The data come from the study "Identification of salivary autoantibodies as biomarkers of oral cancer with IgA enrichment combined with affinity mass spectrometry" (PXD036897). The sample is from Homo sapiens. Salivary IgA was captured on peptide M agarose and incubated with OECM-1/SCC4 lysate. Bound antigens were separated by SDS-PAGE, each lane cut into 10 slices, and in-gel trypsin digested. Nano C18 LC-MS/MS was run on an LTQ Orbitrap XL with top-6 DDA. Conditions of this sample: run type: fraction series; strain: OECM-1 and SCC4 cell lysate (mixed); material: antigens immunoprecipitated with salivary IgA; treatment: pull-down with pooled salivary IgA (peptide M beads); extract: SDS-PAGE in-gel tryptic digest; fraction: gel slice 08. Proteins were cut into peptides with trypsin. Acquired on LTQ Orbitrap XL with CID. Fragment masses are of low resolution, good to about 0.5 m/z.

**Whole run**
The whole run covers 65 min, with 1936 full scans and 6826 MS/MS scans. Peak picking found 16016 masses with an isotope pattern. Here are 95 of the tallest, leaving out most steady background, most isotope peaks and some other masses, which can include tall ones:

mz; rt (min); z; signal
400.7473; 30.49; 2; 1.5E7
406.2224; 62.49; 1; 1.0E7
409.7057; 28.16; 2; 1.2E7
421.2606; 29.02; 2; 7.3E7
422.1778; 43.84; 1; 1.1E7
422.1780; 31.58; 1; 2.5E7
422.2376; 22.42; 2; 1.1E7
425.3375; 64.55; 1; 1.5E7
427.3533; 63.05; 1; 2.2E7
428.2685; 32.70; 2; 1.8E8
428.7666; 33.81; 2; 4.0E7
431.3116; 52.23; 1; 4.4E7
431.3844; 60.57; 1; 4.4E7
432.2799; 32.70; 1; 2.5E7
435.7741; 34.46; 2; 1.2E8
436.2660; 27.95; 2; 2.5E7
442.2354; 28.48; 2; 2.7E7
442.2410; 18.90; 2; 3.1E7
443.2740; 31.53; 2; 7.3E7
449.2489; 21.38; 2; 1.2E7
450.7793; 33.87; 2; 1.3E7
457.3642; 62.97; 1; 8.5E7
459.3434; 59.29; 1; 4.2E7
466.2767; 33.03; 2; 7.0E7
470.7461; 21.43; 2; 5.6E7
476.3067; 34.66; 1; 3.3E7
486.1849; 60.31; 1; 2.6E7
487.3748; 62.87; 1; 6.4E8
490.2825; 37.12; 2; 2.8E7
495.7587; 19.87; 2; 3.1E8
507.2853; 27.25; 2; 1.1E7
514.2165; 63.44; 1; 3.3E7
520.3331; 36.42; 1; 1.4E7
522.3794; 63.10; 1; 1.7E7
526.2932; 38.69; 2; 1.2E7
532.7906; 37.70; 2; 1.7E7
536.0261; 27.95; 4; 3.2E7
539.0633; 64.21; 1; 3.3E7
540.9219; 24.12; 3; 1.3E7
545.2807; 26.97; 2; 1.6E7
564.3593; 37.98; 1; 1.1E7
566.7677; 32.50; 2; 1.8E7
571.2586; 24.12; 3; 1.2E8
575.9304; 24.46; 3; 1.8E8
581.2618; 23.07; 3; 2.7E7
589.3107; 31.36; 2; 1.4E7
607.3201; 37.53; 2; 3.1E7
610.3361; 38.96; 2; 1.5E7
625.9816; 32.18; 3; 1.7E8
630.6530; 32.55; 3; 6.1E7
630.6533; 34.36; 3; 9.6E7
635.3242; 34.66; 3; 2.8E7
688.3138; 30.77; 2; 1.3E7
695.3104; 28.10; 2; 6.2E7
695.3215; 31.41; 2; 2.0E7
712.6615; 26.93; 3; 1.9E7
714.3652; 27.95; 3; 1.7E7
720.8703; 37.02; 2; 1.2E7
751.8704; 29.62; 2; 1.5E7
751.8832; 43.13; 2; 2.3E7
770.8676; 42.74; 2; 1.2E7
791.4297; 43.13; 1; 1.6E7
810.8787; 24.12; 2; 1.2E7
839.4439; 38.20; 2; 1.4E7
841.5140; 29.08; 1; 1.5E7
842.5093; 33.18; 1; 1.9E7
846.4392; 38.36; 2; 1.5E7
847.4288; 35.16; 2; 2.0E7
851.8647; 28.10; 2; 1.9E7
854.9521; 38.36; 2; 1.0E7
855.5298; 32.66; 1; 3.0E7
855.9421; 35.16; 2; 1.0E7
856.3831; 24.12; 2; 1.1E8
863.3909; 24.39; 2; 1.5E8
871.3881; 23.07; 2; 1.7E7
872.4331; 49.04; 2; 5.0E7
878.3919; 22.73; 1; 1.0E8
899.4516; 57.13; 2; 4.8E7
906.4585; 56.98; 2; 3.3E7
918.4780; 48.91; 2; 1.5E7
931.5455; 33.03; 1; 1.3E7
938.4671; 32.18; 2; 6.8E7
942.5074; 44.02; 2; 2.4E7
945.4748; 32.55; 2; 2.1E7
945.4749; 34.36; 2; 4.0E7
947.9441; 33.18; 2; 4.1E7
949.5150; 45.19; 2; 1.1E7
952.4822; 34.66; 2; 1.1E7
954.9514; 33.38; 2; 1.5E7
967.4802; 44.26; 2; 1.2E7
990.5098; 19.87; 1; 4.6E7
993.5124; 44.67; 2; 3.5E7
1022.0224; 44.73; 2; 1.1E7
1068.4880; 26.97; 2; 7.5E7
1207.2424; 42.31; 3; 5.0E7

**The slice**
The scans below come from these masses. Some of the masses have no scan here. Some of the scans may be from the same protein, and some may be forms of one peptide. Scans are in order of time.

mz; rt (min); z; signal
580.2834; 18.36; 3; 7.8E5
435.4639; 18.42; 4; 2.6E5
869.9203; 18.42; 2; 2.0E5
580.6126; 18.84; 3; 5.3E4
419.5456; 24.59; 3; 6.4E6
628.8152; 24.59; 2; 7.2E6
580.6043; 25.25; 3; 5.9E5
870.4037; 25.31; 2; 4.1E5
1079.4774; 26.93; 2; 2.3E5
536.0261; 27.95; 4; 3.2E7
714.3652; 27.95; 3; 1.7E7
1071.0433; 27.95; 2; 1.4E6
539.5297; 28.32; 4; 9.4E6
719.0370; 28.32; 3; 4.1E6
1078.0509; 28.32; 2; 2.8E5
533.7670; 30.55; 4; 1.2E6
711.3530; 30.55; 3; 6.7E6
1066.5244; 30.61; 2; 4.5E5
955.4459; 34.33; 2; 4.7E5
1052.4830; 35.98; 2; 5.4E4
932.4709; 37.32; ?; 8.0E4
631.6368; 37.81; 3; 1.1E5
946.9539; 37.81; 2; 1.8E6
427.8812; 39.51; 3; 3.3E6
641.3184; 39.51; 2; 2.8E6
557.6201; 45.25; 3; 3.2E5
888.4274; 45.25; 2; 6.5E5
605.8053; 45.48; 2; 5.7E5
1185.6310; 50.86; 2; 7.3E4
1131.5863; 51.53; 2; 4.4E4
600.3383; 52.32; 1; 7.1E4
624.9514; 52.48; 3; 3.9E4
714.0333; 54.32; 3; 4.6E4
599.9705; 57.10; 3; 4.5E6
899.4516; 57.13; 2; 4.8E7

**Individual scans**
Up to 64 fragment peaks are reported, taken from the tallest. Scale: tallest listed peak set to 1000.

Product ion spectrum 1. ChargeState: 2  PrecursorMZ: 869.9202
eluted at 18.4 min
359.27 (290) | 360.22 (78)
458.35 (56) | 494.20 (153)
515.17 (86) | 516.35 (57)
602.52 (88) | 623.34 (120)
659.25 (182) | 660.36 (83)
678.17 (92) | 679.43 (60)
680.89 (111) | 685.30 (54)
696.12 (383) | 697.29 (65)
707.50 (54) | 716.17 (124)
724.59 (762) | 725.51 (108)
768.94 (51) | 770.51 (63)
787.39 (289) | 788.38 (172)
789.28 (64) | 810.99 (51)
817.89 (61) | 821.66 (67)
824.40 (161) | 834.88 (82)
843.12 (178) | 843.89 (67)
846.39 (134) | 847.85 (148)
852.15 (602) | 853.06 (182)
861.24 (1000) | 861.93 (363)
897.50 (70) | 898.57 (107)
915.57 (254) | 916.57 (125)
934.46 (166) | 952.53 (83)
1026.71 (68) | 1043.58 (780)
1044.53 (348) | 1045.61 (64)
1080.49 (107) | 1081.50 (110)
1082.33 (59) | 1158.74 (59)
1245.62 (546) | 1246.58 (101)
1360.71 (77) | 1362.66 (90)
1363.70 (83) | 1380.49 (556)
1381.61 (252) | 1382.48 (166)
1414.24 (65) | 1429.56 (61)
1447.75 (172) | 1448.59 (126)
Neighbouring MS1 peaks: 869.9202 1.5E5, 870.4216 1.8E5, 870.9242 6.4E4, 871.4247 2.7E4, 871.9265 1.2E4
Interpretation: YKSDSDKQQGSGVPSR
Probability: 99%
From: Immunoglobulin lambda variable 5-39 (IGLV5-39, A0A0G2JS06) (or a close relative)
Annotated peaks:
| m/z | ion |
|---|---|
| 359.27 | y3 |
| 360.22 | y3 iso1 |
| 458.35 | y4 |
| 494.20 | b4 |
| 515.17 | y5 |
| 602.52 | y6 |
| 623.34 | y12(2+) |
| 659.25 | y7 |
| 660.36 | y7 iso1 |
| 678.17 | b6-H2O |
| 679.43 | b6-NH3 |
| 680.89 | y13(2+) |
| 696.12 | b6 |
| 697.29 | b6 iso1 |
| 724.59 | y14(2+) |
| 770.51 | y8-NH3 |
| 787.39 | y8 |
| 788.38 | y8 iso1 |
| 824.40 | b7 |
| 861.24 | parent-H2O(2+) |
| 897.50 | y9-H2O |
| 915.57 | y9 |
| 916.57 | y9 iso1 |
| 934.46 | b8-H2O |
| 952.53 | b8 |
| 1026.71 | y10-NH3 |
| 1043.58 | y10 |
| 1044.53 | y10 iso1 |
| 1080.49 | b9 |
| 1158.74 | y11 |
| 1245.62 | y12 |
| 1246.58 | y12 iso1 |
| 1360.71 | y13 |
| 1362.66 | b13-H2O |
| 1380.49 | b13 |
| 1381.61 | b13 iso1 |
| 1429.56 | y14-H2O |
| 1447.75 | y14 |
| 1448.59 | y14 iso1 |

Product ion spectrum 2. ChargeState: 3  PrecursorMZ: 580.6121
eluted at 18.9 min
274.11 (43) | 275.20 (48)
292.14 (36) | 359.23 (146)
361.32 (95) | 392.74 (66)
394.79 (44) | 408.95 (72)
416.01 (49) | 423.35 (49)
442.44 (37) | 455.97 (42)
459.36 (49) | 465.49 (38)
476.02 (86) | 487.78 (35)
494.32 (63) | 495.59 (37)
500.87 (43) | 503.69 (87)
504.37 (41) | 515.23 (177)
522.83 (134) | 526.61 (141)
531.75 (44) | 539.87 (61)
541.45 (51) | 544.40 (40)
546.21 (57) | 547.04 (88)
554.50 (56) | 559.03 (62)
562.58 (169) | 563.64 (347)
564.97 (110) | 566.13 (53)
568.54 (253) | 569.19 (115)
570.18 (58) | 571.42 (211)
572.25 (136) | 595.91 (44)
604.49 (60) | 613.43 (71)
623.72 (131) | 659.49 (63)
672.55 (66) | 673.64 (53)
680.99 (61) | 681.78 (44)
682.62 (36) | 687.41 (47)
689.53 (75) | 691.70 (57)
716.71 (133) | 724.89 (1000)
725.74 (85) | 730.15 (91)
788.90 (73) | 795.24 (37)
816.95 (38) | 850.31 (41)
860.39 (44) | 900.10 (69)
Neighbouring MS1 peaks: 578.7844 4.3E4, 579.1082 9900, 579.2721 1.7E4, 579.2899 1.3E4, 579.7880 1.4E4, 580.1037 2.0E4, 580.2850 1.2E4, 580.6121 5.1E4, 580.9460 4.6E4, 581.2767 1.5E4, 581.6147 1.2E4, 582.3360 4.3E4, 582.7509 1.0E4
Compared with scan 1, this peptide measures about 0.99 Da heavier. Shared peaks include scan 1's b4, y3, y5, y7, y12(2+) and y14(2+).
Interpretation: YKSDSDKQQ[Deamidated]GSGVPSR
Probability: 55%
Other possibilities: YKSDSDKQ[Deamidated]QGSGVPSR, 45%
From: Immunoglobulin lambda variable 5-39 (IGLV5-39, A0A0G2JS06) (or a close relative)
Annotated peaks under the best match:
| m/z | ion |
|---|---|
| 292.14 | b2 |
| 359.23 | y3 |
| 361.32 | b9(3+) or b3-H2O |
| 394.79 | y8(2+) |
| 494.32 | b4 |
| 515.23 | y5 |
| 522.83 | y10(2+) or b15(3+) |
| 526.61 | y15(3+) |
| 571.42 | y11-H2O(2+) |
| 623.72 | y12(2+) |
| 659.49 | y7 |
| 724.89 | y14(2+) |
| 788.90 | y15(2+) |

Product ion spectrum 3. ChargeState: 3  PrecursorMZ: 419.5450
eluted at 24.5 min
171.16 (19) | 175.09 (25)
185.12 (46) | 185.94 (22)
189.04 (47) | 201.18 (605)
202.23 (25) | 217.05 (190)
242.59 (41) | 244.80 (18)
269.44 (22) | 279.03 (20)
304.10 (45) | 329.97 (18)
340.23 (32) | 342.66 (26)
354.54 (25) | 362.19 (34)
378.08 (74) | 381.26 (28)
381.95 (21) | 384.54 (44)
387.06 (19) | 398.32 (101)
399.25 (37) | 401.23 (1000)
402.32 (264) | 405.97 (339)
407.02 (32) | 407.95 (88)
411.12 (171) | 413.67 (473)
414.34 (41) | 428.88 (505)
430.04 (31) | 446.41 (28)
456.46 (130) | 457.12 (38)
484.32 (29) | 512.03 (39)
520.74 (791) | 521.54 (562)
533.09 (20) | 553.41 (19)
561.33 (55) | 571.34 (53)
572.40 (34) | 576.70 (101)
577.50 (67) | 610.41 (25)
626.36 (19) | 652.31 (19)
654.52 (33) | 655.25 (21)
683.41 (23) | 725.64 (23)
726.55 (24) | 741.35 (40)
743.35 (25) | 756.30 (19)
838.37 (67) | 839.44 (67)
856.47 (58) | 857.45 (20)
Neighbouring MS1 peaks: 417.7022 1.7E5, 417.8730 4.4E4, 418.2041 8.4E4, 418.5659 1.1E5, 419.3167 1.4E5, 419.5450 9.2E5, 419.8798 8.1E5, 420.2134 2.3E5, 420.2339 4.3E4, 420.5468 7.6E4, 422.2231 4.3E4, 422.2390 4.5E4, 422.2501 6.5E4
Interpretation: LVGNKNDDPER
Probability: 98%
From: Ras-related protein Rab-35 (RAB35, Q15286)
Annotated peaks:
| m/z | ion |
|---|---|
| 175.09 | y1 |
| 185.12 | a2 |
| 201.18 | y3(2+) |
| 304.10 | y2 |
| 401.23 | y3 |
| 402.32 | y3 iso1 |
| 413.67 | parent-H2O(3+) |
| 428.88 | b8(2+) |
| 626.36 | b6 |
| 741.35 | b7 |
| 856.47 | b8 |
| 857.45 | b8 iso1 |

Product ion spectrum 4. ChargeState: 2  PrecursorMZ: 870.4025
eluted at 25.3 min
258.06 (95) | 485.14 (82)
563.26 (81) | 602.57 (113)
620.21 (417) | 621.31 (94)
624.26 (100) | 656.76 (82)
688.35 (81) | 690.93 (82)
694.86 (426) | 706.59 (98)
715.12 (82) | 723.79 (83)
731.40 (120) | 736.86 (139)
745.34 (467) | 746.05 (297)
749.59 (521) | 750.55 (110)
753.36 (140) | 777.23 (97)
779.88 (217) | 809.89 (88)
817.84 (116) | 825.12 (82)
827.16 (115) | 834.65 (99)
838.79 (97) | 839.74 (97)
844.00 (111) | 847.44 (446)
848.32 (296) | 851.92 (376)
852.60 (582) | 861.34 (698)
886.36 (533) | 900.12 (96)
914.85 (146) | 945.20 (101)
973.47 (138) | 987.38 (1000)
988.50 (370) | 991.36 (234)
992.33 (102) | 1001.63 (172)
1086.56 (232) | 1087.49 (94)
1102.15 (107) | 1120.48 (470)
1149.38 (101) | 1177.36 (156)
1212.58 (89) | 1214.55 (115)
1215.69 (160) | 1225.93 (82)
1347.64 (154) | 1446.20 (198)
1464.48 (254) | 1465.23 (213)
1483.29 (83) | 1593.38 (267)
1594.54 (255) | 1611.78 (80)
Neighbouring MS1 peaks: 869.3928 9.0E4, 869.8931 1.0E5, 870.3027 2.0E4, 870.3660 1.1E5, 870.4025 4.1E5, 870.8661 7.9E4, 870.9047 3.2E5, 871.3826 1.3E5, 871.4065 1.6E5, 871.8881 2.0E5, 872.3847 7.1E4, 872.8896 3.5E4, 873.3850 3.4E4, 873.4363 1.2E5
Interpretation: SYSC[Carbamidomethyl]RVTHEGSTVEK
Probability: 99%
From: Immunoglobulin lambda constant 7 (IGLC7, A0M8Q6)
Annotated peaks:
| m/z | ion |
|---|---|
| 258.06 | y2-H2O |
| 563.26 | y5 |
| 620.21 | y6 |
| 621.31 | y6 iso1 |
| 745.34 | y13(2+) |
| 749.59 | y7 |
| 750.55 | y7 iso1 |
| 753.36 | b6 |
| 827.16 | y14(2+) |
| 861.34 | parent-H2O(2+) |
| 886.36 | y8 |
| 973.47 | b8-H2O |
| 987.38 | y9 |
| 988.50 | y9 iso1 |
| 991.36 | b8 |
| 992.33 | b8 iso1 |
| 1086.56 | y10 |
| 1087.49 | y10 iso1 |
| 1120.48 | b9 |
| 1177.36 | b10 |
| 1347.64 | b12-H2O |
| 1464.48 | b13 |

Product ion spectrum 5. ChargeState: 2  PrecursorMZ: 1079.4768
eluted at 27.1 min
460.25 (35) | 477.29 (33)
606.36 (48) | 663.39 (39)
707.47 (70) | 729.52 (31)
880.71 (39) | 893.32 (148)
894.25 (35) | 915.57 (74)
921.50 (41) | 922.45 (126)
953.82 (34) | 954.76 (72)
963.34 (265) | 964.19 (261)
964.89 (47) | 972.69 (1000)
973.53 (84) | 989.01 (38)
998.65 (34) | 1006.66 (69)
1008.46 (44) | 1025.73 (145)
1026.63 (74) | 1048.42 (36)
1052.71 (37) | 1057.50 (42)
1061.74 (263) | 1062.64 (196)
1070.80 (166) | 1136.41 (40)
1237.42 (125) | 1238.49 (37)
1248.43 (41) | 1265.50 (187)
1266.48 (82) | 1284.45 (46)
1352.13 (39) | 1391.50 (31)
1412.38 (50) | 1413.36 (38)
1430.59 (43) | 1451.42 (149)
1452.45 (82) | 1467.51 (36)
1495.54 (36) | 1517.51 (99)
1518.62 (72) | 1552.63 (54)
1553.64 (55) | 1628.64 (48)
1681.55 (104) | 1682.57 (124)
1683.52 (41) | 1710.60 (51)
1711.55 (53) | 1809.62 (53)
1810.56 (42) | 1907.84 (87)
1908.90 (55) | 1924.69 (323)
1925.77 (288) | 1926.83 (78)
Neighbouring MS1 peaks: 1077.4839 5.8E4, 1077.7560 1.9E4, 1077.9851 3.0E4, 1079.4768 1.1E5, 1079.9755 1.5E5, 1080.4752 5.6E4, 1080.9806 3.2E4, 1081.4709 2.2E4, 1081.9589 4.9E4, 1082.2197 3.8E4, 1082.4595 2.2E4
Interpretation: none found

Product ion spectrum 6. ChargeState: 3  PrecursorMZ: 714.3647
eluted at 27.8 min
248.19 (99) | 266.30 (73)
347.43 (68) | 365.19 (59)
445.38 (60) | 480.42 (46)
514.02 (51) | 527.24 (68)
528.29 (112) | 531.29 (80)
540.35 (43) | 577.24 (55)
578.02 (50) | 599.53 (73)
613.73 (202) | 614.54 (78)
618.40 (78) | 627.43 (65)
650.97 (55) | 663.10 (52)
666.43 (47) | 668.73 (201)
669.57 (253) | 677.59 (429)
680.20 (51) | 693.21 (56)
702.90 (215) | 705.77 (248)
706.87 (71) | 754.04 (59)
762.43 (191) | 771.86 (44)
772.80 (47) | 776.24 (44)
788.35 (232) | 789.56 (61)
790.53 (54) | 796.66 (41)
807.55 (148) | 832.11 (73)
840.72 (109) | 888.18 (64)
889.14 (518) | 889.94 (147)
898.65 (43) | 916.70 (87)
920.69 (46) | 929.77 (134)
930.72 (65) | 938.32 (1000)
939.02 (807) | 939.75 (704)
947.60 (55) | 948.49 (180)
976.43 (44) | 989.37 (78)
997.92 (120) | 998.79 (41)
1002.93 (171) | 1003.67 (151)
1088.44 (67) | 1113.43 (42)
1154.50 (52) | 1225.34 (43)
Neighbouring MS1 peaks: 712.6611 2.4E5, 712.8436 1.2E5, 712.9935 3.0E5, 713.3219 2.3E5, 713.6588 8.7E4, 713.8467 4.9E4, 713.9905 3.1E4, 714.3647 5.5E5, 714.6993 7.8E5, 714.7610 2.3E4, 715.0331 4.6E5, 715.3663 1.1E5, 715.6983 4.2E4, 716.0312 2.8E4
Interpretation: HKVYAC[Carbamidomethyl]EVTHQGLSSPVTK
Probability: 99%
From: Immunoglobulin kappa light chain (P0DOX7) (or a close relative)
Annotated peaks:
| m/z | ion |
|---|---|
| 248.19 | y2 |
| 365.19 | b3 |
| 527.24 | y10(2+) |
| 528.29 | b4 |
| 531.29 | y5 |
| 613.73 | b10(2+) |
| 618.40 | y6 |
| 627.43 | y12(2+) |
| 677.59 | b11(2+) |
| 705.77 | b12(2+) |
| 762.43 | b13(2+) |
| 771.86 | y14(2+) |
| 788.35 | y8 |
| 807.55 | y15(2+) |
| 840.72 | b15-H2O(2+) or b15-NH3(2+) |
| 889.14 | y16(2+) |
| 916.70 | y9 |
| 938.32 | y17(2+) |
| 947.60 | b17(2+) |
| 997.92 | b18(2+) |
| 1002.93 | y18(2+) |
| 1088.44 | b9 |

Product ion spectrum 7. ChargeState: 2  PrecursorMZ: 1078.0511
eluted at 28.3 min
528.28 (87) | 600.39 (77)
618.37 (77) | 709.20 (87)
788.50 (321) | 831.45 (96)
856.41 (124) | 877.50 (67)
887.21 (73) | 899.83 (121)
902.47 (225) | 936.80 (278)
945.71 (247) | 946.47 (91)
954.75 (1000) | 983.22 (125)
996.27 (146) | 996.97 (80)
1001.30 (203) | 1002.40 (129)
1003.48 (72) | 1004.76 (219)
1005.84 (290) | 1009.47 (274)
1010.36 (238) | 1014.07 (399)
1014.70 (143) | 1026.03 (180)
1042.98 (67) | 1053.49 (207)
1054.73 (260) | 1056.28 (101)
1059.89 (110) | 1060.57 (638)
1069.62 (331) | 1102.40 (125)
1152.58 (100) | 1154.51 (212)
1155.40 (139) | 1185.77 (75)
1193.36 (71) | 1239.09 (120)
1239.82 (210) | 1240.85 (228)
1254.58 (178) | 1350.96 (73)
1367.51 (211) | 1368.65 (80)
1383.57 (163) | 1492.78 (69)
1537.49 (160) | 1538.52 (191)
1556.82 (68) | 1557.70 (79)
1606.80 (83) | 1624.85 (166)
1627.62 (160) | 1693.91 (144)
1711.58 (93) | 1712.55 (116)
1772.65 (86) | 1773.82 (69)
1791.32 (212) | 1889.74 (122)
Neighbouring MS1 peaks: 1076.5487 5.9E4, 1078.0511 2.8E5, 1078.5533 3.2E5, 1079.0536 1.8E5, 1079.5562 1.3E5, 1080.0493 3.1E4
Relative to scan 6, the neutral mass is about 14.02 Da heavier. Shared peaks include scan 6's b4, y6 and y8. Moved by the same mass, divided by the ion's charge: scan 6's b9 to 1102.40, b17(2+) to 954.75.
Interpretation: HKVYAC[Propionamide]EVTHQGLSSPVTK
Probability: 70%
From: Immunoglobulin kappa light chain (P0DOX7) (or a close relative), if the peptide is right
Annotated peaks:
| m/z | ion |
|---|---|
| 528.28 | b4 |
| 600.39 | y6-H2O |
| 618.37 | y6 |
| 788.50 | y8 |
| 887.21 | y16-H2O(2+) |
| 902.47 | b7 |
| 945.71 | y17(2+) or b17-H2O(2+) |
| 954.75 | b17(2+) |
| 1053.49 | y10 |
| 1102.40 | b9 |
| 1154.51 | y11 |
| 1155.40 | y11 iso1 |
| 1239.82 | b10 |
| 1367.51 | b11 |
| 1368.65 | b11 iso1 |
| 1556.82 | y14 |
| 1557.70 | y14 iso1 |
| 1606.80 | b14-H2O |
| 1624.85 | b14 |
| 1627.62 | y15 |
| 1693.91 | b15-H2O |
| 1889.74 | y17 or b17-H2O |

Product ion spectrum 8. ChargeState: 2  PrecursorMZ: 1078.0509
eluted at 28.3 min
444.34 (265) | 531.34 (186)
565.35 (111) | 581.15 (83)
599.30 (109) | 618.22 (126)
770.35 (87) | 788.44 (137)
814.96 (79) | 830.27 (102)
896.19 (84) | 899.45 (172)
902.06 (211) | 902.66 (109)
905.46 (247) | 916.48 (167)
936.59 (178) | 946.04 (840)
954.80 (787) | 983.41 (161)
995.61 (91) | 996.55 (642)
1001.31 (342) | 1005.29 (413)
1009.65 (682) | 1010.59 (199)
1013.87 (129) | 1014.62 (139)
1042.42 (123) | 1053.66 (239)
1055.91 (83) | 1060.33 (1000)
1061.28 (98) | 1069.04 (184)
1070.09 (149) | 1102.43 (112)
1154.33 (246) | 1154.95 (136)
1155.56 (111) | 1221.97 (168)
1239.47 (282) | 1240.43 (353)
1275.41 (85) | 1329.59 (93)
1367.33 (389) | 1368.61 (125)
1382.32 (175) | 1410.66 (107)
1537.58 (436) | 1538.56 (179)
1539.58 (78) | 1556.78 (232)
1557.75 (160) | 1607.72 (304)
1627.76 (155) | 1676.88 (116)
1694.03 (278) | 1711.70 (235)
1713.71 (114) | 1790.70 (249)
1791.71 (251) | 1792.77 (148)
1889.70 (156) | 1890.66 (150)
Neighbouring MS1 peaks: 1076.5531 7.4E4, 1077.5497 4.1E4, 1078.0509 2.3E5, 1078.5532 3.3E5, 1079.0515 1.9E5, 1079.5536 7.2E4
Relative to scan 6, the neutral mass is about 14.01 Da heavier. Recurring here: that scan's y5, y6, y8 and y9. Moved by the same mass, divided by the ion's charge: scan 6's b9 to 1102.43, b17(2+) to 954.80, b18(2+) to 1005.29, y18(2+) to 1009.65.
Interpretation: HKVYAC[Propionamide]EVTHQGLSSPVTK
Probability: 90%
From: Immunoglobulin kappa light chain (P0DOX7) (or a close relative)
Annotated peaks:
| m/z | ion |
|---|---|
| 444.34 | y4 |
| 531.34 | y5 |
| 581.15 | b5-H2O |
| 599.30 | b5 |
| 618.22 | y6 |
| 788.44 | y8 |
| 902.06 | b7 |
| 916.48 | y9 |
| 954.80 | b17(2+) |
| 983.41 | b8-H2O |
| 1001.31 | b8 |
| 1005.29 | b18(2+) |
| 1009.65 | y18(2+) |
| 1053.66 | y10 |
| 1069.04 | parent-H2O(2+) |
| 1102.43 | b9 |
| 1154.33 | y11 |
| 1239.47 | b10 |
| 1367.33 | b11 |
| 1537.58 | b13 |
| 1538.56 | b13 iso1 |
| 1556.78 | y14 |
| 1557.75 | y14 iso1 |
| 1607.72 | b14-NH3 |
| 1627.76 | y15 |
| 1711.70 | b15 |
| 1790.70 | y16 |
| 1889.70 | y17 or b17-H2O |

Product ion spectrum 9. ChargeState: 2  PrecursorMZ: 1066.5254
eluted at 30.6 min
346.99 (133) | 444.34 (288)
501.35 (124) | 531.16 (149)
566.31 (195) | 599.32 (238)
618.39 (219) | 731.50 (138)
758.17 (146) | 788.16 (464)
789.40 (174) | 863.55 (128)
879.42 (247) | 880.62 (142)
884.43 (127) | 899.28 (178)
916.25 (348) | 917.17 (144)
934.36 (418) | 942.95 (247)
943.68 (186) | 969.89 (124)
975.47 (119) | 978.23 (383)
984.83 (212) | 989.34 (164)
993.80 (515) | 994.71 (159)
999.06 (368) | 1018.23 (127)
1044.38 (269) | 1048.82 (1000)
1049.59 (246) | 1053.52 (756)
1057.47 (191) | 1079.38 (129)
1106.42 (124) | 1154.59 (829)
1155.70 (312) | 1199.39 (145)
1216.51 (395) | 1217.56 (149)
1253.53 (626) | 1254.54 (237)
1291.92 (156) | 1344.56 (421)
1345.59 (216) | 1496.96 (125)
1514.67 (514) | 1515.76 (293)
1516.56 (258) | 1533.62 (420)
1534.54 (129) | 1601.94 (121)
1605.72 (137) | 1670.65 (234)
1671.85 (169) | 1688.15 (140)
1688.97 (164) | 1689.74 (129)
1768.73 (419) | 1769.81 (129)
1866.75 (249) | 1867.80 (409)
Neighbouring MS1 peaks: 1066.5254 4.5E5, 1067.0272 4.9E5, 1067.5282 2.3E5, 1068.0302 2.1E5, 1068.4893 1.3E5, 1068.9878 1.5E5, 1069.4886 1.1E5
Relative to scan 6, this peptide measures about 9.04 Da lighter. Recurring here: scan 6's y5, y6, y8 and y9. Moved by the same mass, divided by the ion's charge: scan 6's b9 to 1079.38, b17(2+) to 942.95, b18(2+) to 993.80.
Interpretation: HKVYAC[Trioxidation]EVTHQGLSSPVTK
Probability: 90%
From: Immunoglobulin kappa light chain (P0DOX7) (or a close relative)
Annotated peaks:
| m/z | ion |
|---|---|
| 346.99 | y3 or b3-H2O |
| 444.34 | y4 |
| 531.16 | y5 |
| 599.32 | b5 |
| 618.39 | y6 |
| 731.50 | y7 |
| 788.16 | y8 |
| 879.42 | b7 |
| 880.62 | b7 iso1 |
| 884.43 | y16(2+) or b16-H2O(2+) |
| 916.25 | y9 |
| 917.17 | y9 iso1 |
| 934.36 | y17(2+) |
| 942.95 | b17(2+) |
| 978.23 | b8 |
| 993.80 | b18(2+) |
| 1053.52 | y10 |
| 1057.47 | parent-H2O(2+) |
| 1079.38 | b9 |
| 1154.59 | y11 |
| 1155.70 | y11 iso1 |
| 1199.39 | b10-NH3 |
| 1216.51 | b10 |
| 1217.56 | b10 iso1 |
| 1253.53 | y12 |
| 1254.54 | y12 iso1 |
| 1344.56 | b11 |
| 1345.59 | b11 iso1 |
| 1514.67 | b13 |
| 1515.76 | b13 iso1 |
| 1533.62 | y14 |
| 1534.54 | y14 iso1 |
| 1601.94 | b14 |
| 1670.65 | b15-H2O |
| 1688.97 | b15 |
| 1768.73 | b16-NH3 |
| 1769.81 | b16-NH3 iso1 |
| 1866.75 | y17 |
| 1867.80 | b17-NH3 |

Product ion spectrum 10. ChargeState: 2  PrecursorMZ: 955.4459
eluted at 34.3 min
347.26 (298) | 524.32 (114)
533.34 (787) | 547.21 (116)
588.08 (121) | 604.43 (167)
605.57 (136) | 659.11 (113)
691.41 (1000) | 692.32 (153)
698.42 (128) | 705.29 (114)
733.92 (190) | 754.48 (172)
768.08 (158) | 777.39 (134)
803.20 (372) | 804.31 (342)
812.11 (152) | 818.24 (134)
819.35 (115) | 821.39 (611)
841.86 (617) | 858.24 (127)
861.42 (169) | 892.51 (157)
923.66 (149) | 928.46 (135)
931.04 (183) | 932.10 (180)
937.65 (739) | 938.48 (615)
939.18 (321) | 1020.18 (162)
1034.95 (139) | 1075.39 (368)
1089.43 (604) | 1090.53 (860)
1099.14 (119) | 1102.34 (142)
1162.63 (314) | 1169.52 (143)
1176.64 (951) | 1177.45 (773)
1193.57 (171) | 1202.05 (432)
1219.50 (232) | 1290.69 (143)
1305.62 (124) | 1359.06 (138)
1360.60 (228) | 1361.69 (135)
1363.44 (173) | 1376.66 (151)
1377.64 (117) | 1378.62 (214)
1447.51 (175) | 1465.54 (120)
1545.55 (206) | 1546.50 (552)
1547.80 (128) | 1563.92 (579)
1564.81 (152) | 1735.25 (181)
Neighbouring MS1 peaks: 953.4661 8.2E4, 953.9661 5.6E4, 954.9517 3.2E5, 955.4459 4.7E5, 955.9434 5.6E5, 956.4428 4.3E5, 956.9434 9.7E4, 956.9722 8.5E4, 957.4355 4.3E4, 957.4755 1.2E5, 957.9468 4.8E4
Interpretation: DIQM[Oxidation]TQ[Deamidated]SPSTLSASVGDR
Probability: 95%
From: Immunoglobulin kappa light chain (P0DOX7) (or a close relative)
Annotated peaks:
| m/z | ion |
|---|---|
| 347.26 | y3 |
| 533.34 | y5 |
| 604.43 | y6 |
| 691.41 | y7 |
| 692.32 | y7 iso1 |
| 777.39 | y15(2+) |
| 821.39 | b7 |
| 841.86 | y16(2+) |
| 1089.43 | y11 |
| 1176.64 | y12 |
| 1177.45 | y12 iso1 |
| 1219.50 | b11 |
| 1305.62 | y13 |
| 1360.60 | b13-NH3 |
| 1361.69 | b13-NH3 iso1 |
| 1563.92 | b15 |
| 1564.81 | b15 iso1 |

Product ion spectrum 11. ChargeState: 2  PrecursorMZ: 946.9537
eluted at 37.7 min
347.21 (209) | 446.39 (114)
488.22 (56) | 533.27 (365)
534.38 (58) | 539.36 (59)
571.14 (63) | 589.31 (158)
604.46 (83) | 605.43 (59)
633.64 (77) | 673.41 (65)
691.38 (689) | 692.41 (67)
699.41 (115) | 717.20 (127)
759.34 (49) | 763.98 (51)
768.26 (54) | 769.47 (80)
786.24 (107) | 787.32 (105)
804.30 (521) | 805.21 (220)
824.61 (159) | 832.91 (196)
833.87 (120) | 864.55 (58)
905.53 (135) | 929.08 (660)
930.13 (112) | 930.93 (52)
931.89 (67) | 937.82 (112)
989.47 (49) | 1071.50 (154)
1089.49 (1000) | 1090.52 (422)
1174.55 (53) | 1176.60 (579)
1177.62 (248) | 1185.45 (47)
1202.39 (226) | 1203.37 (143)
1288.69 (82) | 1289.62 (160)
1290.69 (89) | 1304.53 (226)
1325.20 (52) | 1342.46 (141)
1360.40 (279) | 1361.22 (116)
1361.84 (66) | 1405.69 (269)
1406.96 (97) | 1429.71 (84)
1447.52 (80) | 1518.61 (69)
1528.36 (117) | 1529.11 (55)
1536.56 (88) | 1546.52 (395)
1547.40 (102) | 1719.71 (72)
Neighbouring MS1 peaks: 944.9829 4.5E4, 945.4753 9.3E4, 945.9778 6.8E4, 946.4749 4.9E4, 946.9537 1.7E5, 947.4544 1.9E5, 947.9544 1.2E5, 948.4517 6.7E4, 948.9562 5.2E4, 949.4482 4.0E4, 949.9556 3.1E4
Compared with scan 10, this peptide measures about 16.98 Da lighter. The peaks in common include that scan's y3, y5, y6, y7 and y12. Shifted by that mass, divided by the ion's charge: that scan's b11 to 1202.39, b15 to 1546.52, y16(2+) to 832.91.
Interpretation: DIQMTQSPSTLSASVGDR
Probability: 99%
From: Immunoglobulin kappa light chain (P0DOX7) (or a close relative)
Annotated peaks:
| m/z | ion |
|---|---|
| 347.21 | y3 |
| 446.39 | y4 |
| 488.22 | b4 |
| 533.27 | y5 |
| 534.38 | y5 iso1 |
| 571.14 | b5-H2O |
| 589.31 | b5 |
| 604.46 | y6 |
| 673.41 | y7-H2O |
| 691.38 | y7 |
| 692.41 | y7 iso1 |
| 699.41 | b6-H2O |
| 717.20 | b6 |
| 786.24 | b7-H2O |
| 804.30 | b7 or y8 |
| 832.91 | y16(2+) |
| 905.53 | y9 |
| 937.82 | parent-H2O(2+) |
| 1071.50 | b10-H2O or y11-H2O |
| 1089.49 | y11 or b10 |
| 1174.55 | a11 |
| 1176.60 | y12 |
| 1177.62 | y12 iso1 |
| 1185.45 | b11-NH3 |
| 1202.39 | b11 |
| 1203.37 | b11 iso1 |
| 1289.62 | b12 |
| 1290.69 | b12 iso1 |
| 1304.53 | y13 |
| 1342.46 | b13-H2O |
| 1360.40 | b13 |
| 1361.22 | b13 iso1 |
| 1405.69 | y14 |
| 1429.71 | b14-H2O |
| 1447.52 | b14 |
| 1536.56 | y15 |
| 1546.52 | b15 |
| 1547.40 | b15 iso1 |

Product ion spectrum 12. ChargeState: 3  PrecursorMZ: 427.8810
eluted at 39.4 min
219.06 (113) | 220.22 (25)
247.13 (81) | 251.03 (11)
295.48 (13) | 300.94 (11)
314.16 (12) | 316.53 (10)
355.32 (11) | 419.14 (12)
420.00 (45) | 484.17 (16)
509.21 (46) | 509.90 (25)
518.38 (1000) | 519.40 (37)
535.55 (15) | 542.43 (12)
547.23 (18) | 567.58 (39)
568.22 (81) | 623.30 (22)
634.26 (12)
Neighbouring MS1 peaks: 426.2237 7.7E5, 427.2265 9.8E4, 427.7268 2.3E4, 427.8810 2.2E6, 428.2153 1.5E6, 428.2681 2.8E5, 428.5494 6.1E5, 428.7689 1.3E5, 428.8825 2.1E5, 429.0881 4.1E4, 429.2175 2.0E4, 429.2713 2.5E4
Interpretation: FVYHLSDLC[Carbamidomethyl]K
Probability: 99%
From: Immunoglobulin J chain (JCHAIN, P01591)
Annotated peaks:
| m/z | ion |
|---|---|
| 219.06 | a2 |
| 247.13 | b2 |
| 420.00 | y3 |
| 509.21 | y8-H2O(2+) |
| 518.38 | y8(2+) |
| 567.58 | y9(2+) |

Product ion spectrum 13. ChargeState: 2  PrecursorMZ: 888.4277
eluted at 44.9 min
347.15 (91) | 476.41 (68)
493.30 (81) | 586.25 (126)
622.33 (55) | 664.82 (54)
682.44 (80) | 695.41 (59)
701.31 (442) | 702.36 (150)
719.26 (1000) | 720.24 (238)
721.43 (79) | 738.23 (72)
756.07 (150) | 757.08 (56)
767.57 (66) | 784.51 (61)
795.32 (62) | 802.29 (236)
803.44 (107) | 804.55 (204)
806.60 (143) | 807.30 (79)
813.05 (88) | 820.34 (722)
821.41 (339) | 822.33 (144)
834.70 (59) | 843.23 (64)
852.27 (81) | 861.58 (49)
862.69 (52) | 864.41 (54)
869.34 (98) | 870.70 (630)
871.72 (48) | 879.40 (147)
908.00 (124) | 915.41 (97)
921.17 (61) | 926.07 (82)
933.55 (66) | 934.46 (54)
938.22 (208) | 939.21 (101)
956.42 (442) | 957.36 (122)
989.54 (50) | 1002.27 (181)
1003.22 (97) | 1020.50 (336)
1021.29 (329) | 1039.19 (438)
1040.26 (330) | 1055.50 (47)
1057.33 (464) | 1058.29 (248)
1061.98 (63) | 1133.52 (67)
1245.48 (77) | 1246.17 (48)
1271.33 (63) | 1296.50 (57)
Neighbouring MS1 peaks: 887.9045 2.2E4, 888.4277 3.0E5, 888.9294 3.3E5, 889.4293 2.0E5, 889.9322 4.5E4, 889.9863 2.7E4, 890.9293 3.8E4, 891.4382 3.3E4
Interpretation: none found

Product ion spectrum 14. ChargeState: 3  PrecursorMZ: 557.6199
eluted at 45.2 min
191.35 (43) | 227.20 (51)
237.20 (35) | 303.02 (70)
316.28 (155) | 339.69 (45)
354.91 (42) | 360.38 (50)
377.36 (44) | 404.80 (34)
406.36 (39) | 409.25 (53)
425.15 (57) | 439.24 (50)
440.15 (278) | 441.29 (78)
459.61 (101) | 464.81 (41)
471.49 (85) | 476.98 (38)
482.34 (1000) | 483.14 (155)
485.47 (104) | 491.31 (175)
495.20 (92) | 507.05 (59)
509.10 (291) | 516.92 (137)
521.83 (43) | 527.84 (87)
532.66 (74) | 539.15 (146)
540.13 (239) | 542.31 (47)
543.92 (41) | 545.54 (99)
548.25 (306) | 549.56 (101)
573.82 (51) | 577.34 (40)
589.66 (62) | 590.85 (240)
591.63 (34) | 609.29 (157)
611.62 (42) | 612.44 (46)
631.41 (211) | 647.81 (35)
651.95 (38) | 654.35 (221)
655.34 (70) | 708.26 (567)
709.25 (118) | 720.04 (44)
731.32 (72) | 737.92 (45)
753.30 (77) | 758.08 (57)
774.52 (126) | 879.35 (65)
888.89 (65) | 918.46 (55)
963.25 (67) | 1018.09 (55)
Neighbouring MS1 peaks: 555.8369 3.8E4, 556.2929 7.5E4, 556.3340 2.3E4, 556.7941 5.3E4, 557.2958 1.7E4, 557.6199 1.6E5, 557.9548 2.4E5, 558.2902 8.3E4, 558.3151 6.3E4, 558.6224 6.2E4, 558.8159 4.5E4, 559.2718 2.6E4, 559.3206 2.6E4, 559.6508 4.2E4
Interpretation: C[Propionamide]YTAVVPLVYGGETK
Probability: 70%
From: Immunoglobulin J chain (JCHAIN, P01591), if the peptide is right
Annotated peaks:
| m/z | ion |
|---|---|
| 439.24 | b3 |
| 459.61 | b8(2+) |
| 482.34 | y9(2+) |
| 491.31 | y5 |
| 590.85 | b10(2+) |
| 609.29 | b5 |
| 647.81 | b12(2+) |
| 654.35 | y6 |
| 655.34 | y6 iso1 |
| 708.26 | b6 |
| 709.25 | b6 iso1 |
| 753.30 | y7 |
| 918.46 | b8 |

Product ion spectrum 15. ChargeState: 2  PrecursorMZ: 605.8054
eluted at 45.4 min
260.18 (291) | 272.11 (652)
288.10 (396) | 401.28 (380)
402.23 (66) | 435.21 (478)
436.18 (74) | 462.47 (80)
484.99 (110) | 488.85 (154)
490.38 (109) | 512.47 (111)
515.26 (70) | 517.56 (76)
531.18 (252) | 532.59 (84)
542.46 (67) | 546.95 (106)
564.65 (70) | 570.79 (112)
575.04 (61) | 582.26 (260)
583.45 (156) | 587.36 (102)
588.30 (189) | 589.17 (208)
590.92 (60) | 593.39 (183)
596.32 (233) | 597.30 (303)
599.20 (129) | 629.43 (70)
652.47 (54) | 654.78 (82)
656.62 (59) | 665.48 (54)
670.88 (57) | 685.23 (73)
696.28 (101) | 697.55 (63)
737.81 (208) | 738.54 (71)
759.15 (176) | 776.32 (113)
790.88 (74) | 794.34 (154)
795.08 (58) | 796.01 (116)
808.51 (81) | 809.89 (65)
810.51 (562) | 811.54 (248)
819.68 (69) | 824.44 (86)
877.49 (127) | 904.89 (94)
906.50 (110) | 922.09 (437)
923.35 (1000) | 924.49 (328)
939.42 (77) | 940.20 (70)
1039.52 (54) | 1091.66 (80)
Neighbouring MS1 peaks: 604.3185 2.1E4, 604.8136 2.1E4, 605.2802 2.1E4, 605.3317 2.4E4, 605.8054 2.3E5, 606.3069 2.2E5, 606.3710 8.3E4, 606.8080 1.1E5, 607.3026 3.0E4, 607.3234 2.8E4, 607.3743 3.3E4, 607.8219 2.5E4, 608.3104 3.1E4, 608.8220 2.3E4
Interpretation: not identified

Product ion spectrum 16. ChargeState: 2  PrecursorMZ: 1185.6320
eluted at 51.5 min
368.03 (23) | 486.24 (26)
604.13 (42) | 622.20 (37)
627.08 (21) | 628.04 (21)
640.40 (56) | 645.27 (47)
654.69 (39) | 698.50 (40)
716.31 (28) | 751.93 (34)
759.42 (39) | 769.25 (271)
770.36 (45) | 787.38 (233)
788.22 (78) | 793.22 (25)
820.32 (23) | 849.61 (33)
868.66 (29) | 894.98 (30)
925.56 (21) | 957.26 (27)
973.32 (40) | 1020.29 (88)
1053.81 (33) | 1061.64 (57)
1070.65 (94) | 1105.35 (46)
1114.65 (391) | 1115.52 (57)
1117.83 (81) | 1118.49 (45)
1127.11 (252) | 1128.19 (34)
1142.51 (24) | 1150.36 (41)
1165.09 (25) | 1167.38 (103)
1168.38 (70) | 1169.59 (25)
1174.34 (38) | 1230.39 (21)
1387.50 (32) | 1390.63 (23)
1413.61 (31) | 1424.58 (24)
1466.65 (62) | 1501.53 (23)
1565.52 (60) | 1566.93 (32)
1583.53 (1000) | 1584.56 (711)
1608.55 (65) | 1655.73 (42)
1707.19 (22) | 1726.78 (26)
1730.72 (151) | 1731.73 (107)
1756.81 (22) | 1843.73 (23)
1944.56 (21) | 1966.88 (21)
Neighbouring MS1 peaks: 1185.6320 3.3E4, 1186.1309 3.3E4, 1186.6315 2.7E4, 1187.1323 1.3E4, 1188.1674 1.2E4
Interpretation: AAPSVTLFPPSSEELQANKATLV
Probability: 99%
From: Immunoglobulin lambda constant 2 (IGLC2, P0DOY2) (or a close relative)
Annotated peaks:
| m/z | ion |
|---|---|
| 622.20 | b7-H2O |
| 640.40 | b7 |
| 645.27 | y6 |
| 716.31 | y7 |
| 759.42 | a8 |
| 769.25 | b8-H2O |
| 770.36 | b8-H2O iso1 |
| 787.38 | b8 |
| 788.22 | b8 iso1 |
| 1020.29 | b20(2+) |
| 1070.65 | b21(2+) |
| 1114.65 | y21(2+) |
| 1127.11 | b22(2+) |
| 1413.61 | b14 |
| 1583.53 | y15 |
| 1584.56 | y15 iso1 |
| 1730.72 | y16 |
| 1731.73 | y16 iso1 |
| 1843.73 | y17 |

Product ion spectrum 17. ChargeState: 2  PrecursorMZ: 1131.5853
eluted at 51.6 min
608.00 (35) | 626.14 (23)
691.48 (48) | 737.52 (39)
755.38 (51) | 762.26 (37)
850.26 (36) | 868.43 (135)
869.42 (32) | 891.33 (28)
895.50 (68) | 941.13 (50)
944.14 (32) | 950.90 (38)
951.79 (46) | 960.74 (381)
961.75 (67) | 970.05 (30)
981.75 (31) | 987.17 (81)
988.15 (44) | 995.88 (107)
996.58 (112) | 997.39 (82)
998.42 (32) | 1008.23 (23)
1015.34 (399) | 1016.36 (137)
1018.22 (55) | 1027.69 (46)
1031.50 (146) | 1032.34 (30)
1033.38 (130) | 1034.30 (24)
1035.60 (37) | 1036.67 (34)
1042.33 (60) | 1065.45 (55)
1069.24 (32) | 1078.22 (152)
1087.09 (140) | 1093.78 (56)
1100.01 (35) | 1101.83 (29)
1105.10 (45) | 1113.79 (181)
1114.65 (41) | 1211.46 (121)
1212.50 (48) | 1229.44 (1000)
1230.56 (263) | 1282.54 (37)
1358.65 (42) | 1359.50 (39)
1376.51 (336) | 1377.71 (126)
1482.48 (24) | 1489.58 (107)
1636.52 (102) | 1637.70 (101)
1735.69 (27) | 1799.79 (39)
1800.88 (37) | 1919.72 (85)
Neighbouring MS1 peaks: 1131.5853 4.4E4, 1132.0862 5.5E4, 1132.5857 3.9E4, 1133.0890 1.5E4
Interpretation: TVAAPSVFIFPPSDEQLKSGTA
Probability: 99%
From: Immunoglobulin kappa light chain (P0DOX7) (or a close relative)
Annotated peaks:
| m/z | ion |
|---|---|
| 626.14 | b7 |
| 755.38 | b8-H2O |
| 868.43 | b9-H2O or y16(2+) |
| 960.74 | y18(2+) |
| 995.88 | y19(2+) |
| 1015.34 | b10-H2O |
| 1016.36 | b10-H2O iso1 |
| 1018.22 | y10-NH3 |
| 1031.50 | y20(2+) |
| 1033.38 | b10 |
| 1034.30 | b10 iso1 |
| 1087.09 | b21(2+) |
| 1211.46 | y12-H2O |
| 1229.44 | y12 |
| 1230.56 | y12 iso1 |
| 1358.65 | y13-H2O |
| 1376.51 | y13 |
| 1377.71 | y13 iso1 |
| 1489.58 | y14 |
| 1636.52 | y15 |
| 1637.70 | y15 iso1 |
| 1735.69 | y16 |
| 1799.79 | b17 |
| 1800.88 | b17 iso1 |
| 1919.72 | y18 |

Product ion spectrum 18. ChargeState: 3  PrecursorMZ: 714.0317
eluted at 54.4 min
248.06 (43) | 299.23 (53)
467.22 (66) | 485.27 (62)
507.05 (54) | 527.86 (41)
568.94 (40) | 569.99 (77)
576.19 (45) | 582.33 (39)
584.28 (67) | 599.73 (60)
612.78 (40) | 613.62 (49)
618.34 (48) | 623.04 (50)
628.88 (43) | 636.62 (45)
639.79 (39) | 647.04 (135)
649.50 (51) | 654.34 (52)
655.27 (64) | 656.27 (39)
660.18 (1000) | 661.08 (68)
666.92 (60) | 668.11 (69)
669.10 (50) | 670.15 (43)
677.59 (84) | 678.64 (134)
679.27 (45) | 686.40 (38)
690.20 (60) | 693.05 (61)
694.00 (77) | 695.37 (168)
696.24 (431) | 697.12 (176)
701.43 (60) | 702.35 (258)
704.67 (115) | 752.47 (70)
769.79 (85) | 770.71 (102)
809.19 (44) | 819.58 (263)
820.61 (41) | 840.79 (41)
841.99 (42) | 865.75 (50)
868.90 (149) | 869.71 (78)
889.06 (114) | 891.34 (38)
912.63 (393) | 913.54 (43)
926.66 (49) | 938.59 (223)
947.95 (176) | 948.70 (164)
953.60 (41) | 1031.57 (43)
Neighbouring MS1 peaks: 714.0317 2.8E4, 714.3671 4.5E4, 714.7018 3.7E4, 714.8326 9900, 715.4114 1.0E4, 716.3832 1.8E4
Interpretation: SGTASVVC[Propionamide]LLNNFYPREAK
Probability: 30%
From: Immunoglobulin kappa light chain (P0DOX7) (or a close relative), if the peptide is right
Annotated peaks:
| m/z | ion |
|---|---|
| 569.99 | y9(2+) |
| 582.33 | y5-H2O |
| 584.28 | b7-H2O |
| 660.18 | y17-H2O(3+) |
| 769.79 | y12(2+) |
| 770.71 | b14(2+) |
| 819.58 | y13(2+) or b15(2+) |
| 868.90 | y14(2+) |
| 912.63 | y15(2+) |
| 947.95 | y16(2+) |

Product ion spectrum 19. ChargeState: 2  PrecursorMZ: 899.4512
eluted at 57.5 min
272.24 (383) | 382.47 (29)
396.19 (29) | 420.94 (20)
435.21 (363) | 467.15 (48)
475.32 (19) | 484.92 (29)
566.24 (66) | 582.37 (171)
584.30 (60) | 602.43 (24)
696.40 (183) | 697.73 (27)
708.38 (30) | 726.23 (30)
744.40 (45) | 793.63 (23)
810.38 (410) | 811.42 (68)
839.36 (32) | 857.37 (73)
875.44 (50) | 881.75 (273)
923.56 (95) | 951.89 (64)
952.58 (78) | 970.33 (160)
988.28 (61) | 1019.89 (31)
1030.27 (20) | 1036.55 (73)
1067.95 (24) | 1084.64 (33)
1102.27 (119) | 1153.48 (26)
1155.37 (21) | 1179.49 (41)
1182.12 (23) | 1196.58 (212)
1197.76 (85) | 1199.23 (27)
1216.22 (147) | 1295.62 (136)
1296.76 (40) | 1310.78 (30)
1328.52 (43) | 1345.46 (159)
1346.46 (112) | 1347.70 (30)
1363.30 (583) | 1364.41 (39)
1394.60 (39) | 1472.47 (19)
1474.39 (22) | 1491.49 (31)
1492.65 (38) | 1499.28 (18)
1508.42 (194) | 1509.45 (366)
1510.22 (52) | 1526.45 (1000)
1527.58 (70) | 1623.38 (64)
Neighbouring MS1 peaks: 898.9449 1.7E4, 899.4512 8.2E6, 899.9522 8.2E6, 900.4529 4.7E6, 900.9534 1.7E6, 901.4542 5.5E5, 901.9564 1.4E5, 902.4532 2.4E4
Interpretation: SGTASVVC[Carbamidomethyl]LLNNFYPR
Probability: 99%
From: Immunoglobulin kappa light chain (P0DOX7) (or a close relative)
Annotated peaks:
| m/z | ion |
|---|---|
| 272.24 | y2 |
| 435.21 | y3 |
| 475.32 | a6 |
| 582.37 | y4 |
| 584.30 | b7-H2O |
| 602.43 | b7 |
| 696.40 | y5 |
| 744.40 | b8-H2O |
| 810.38 | y6 |
| 811.42 | y6 iso1 |
| 857.37 | b9-H2O |
| 875.44 | b9 |
| 923.56 | y7 |
| 970.33 | b10-H2O |
| 1036.55 | y8 |
| 1084.64 | b11-H2O |
| 1102.27 | b11 |
| 1179.49 | y9-NH3 |
| 1196.58 | y9 |
| 1197.76 | y9 iso1 |
| 1295.62 | y10 |
| 1296.76 | y10 iso1 |
| 1345.46 | b13-H2O |
| 1346.46 | b13-H2O iso1 |
| 1394.60 | y11 |
| 1526.45 | b14 |
| 1527.58 | b14 iso1 |

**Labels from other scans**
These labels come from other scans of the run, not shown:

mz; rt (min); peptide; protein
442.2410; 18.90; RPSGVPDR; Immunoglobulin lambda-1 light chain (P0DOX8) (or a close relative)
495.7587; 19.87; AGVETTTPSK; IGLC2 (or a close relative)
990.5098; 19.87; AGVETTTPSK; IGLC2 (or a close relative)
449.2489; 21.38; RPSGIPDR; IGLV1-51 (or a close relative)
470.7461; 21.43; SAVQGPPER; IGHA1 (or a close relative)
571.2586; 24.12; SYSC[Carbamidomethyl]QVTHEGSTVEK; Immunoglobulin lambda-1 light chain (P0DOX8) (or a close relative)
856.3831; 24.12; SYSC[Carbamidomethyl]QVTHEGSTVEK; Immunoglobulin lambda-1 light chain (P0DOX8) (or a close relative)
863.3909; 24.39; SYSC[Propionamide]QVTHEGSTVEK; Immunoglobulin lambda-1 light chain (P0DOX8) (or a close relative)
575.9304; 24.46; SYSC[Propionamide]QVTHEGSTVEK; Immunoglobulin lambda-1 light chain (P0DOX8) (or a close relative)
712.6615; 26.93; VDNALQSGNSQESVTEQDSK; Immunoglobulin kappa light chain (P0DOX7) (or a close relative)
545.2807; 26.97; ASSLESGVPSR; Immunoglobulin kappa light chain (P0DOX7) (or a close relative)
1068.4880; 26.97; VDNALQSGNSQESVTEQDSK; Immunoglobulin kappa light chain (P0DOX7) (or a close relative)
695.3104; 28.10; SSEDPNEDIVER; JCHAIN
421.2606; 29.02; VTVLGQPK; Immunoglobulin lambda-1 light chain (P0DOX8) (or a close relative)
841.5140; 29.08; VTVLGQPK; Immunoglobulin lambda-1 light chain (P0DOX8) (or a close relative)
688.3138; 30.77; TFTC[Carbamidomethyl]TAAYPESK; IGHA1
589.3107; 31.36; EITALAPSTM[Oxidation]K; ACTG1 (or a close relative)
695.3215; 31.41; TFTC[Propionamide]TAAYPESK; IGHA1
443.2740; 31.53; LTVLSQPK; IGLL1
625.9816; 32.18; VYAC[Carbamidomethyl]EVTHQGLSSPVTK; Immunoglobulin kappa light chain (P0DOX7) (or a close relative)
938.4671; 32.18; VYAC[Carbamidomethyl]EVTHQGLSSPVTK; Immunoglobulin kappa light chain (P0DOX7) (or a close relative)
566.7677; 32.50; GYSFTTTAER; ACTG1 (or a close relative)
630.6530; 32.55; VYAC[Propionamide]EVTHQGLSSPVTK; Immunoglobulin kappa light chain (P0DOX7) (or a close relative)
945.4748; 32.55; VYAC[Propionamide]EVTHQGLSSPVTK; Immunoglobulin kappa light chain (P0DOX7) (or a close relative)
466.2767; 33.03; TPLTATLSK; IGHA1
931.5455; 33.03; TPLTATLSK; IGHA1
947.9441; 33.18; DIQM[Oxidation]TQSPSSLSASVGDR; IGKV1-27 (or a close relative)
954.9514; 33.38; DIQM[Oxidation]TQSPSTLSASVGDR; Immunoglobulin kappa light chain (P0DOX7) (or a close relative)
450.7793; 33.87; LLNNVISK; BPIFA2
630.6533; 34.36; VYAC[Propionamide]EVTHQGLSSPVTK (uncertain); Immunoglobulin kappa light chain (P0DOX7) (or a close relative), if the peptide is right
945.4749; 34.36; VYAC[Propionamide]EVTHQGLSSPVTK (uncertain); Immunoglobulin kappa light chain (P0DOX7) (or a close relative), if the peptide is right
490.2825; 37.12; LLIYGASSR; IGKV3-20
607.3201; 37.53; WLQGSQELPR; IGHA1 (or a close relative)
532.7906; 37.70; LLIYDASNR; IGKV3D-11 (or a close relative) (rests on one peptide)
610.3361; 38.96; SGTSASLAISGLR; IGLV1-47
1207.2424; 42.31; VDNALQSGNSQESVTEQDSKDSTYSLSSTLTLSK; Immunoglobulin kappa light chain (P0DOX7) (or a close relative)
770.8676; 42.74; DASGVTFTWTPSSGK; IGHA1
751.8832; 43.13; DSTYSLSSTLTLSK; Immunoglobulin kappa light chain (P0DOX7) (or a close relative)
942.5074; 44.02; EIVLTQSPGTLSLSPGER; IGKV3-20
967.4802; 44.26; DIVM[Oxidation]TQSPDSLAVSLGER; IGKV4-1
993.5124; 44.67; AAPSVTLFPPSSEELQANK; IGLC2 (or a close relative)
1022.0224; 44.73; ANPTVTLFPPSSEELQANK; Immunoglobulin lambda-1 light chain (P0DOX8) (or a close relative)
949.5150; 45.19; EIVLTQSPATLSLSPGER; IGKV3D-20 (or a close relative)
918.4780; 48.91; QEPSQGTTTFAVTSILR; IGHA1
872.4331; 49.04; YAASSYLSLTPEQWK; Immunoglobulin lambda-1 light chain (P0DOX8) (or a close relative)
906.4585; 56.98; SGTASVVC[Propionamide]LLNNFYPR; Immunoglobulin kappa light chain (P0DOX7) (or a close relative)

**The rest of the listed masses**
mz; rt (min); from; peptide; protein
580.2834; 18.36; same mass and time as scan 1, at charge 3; YKSDSDKQQGSGVPSR; IGLV5-39 (or a close relative)
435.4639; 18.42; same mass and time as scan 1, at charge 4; YKSDSDKQQGSGVPSR; IGLV5-39 (or a close relative)
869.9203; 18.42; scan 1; YKSDSDKQQGSGVPSR; IGLV5-39 (or a close relative)
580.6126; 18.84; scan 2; YKSDSDKQQ[Deamidated]GSGVPSR (site uncertain); IGLV5-39 (or a close relative)
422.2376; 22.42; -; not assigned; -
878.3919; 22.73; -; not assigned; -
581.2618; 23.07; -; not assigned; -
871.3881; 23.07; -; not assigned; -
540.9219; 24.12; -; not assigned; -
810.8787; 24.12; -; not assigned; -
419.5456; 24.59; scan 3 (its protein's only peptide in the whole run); LVGNKNDDPER; RAB35 (rests on one peptide)
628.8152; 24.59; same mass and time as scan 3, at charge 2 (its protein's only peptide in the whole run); LVGNKNDDPER; RAB35 (rests on one peptide)
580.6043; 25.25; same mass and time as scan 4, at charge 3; SYSC[Carbamidomethyl]RVTHEGSTVEK; IGLC7
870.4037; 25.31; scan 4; SYSC[Carbamidomethyl]RVTHEGSTVEK; IGLC7
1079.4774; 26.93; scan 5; not assigned; -
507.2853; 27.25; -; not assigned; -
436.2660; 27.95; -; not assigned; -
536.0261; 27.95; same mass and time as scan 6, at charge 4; HKVYAC[Carbamidomethyl]EVTHQGLSSPVTK; Immunoglobulin kappa light chain (P0DOX7) (or a close relative)
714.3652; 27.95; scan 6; HKVYAC[Carbamidomethyl]EVTHQGLSSPVTK; Immunoglobulin kappa light chain (P0DOX7) (or a close relative)
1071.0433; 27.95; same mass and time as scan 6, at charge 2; HKVYAC[Carbamidomethyl]EVTHQGLSSPVTK; Immunoglobulin kappa light chain (P0DOX7) (or a close relative)
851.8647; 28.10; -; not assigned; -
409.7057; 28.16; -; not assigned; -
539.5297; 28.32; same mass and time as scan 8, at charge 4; HKVYAC[Propionamide]EVTHQGLSSPVTK; Immunoglobulin kappa light chain (P0DOX7) (or a close relative)
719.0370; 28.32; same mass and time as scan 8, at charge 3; HKVYAC[Propionamide]EVTHQGLSSPVTK; Immunoglobulin kappa light chain (P0DOX7) (or a close relative)
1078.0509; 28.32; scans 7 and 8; HKVYAC[Propionamide]EVTHQGLSSPVTK; Immunoglobulin kappa light chain (P0DOX7) (or a close relative)
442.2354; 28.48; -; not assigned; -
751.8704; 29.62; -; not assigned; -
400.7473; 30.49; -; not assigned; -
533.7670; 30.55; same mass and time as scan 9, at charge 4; HKVYAC[Trioxidation]EVTHQGLSSPVTK; Immunoglobulin kappa light chain (P0DOX7) (or a close relative)
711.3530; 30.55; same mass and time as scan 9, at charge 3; HKVYAC[Trioxidation]EVTHQGLSSPVTK; Immunoglobulin kappa light chain (P0DOX7) (or a close relative)
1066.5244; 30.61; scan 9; HKVYAC[Trioxidation]EVTHQGLSSPVTK; Immunoglobulin kappa light chain (P0DOX7) (or a close relative)
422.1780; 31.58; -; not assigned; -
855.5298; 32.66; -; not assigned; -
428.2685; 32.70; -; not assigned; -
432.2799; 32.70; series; likely a PEG-type polymer or detergent, in a series with steps of C2H4O; -
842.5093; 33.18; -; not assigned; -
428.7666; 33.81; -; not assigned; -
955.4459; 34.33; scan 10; DIQM[Oxidation]TQ[Deamidated]SPSTLSASVGDR; Immunoglobulin kappa light chain (P0DOX7) (or a close relative)
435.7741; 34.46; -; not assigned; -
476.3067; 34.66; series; likely a PEG-type polymer or detergent, in a series with steps of C2H4O; -
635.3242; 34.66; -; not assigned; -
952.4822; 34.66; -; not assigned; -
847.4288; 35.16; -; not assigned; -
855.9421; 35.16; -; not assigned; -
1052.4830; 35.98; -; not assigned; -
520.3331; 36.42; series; likely a PEG-type polymer or detergent, in a series with steps of C2H4O; -
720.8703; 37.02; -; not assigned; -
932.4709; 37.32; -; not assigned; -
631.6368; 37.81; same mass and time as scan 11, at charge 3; DIQMTQSPSTLSASVGDR; Immunoglobulin kappa light chain (P0DOX7) (or a close relative)
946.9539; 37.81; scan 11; DIQMTQSPSTLSASVGDR; Immunoglobulin kappa light chain (P0DOX7) (or a close relative)
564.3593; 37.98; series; likely a PEG-type polymer or detergent, in a series with steps of C2H4O; -
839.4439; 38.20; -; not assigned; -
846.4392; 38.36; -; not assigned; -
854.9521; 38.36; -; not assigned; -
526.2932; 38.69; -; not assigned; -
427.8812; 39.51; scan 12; FVYHLSDLC[Carbamidomethyl]K; JCHAIN
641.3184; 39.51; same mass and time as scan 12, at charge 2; FVYHLSDLC[Carbamidomethyl]K; JCHAIN
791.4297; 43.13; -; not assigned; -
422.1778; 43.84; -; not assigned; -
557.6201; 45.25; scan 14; C[Propionamide]YTAVVPLVYGGETK (uncertain); JCHAIN, if the peptide is right
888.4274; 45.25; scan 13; not assigned; -
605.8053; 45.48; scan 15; not assigned; -
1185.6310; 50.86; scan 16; AAPSVTLFPPSSEELQANKATLV; IGLC2 (or a close relative)
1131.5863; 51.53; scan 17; TVAAPSVFIFPPSDEQLKSGTA; Immunoglobulin kappa light chain (P0DOX7) (or a close relative)
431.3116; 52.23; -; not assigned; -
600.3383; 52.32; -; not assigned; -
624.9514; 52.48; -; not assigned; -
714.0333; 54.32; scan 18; SGTASVVC[Propionamide]LLNNFYPREAK (only a guess); Immunoglobulin kappa light chain (P0DOX7) (or a close relative), if the peptide is right
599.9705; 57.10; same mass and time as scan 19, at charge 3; SGTASVVC[Carbamidomethyl]LLNNFYPR; Immunoglobulin kappa light chain (P0DOX7) (or a close relative)
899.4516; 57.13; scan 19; SGTASVVC[Carbamidomethyl]LLNNFYPR; Immunoglobulin kappa light chain (P0DOX7) (or a close relative)
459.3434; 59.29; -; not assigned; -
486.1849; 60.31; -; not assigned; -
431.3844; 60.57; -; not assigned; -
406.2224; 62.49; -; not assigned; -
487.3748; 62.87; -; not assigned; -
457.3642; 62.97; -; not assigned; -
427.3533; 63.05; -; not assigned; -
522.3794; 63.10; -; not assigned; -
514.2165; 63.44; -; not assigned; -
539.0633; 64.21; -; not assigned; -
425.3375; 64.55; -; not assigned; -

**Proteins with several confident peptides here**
- Scans 6, 8, 9, 10, 11, 17 and 19: 4 peptides of Immunoglobulin kappa light chain (P0DOX7). These scans cover residues 1-18, 109-142 and 189-207 of its 214 residues. Each could also come from a close relative. Scans 7 and 18 may belong here too.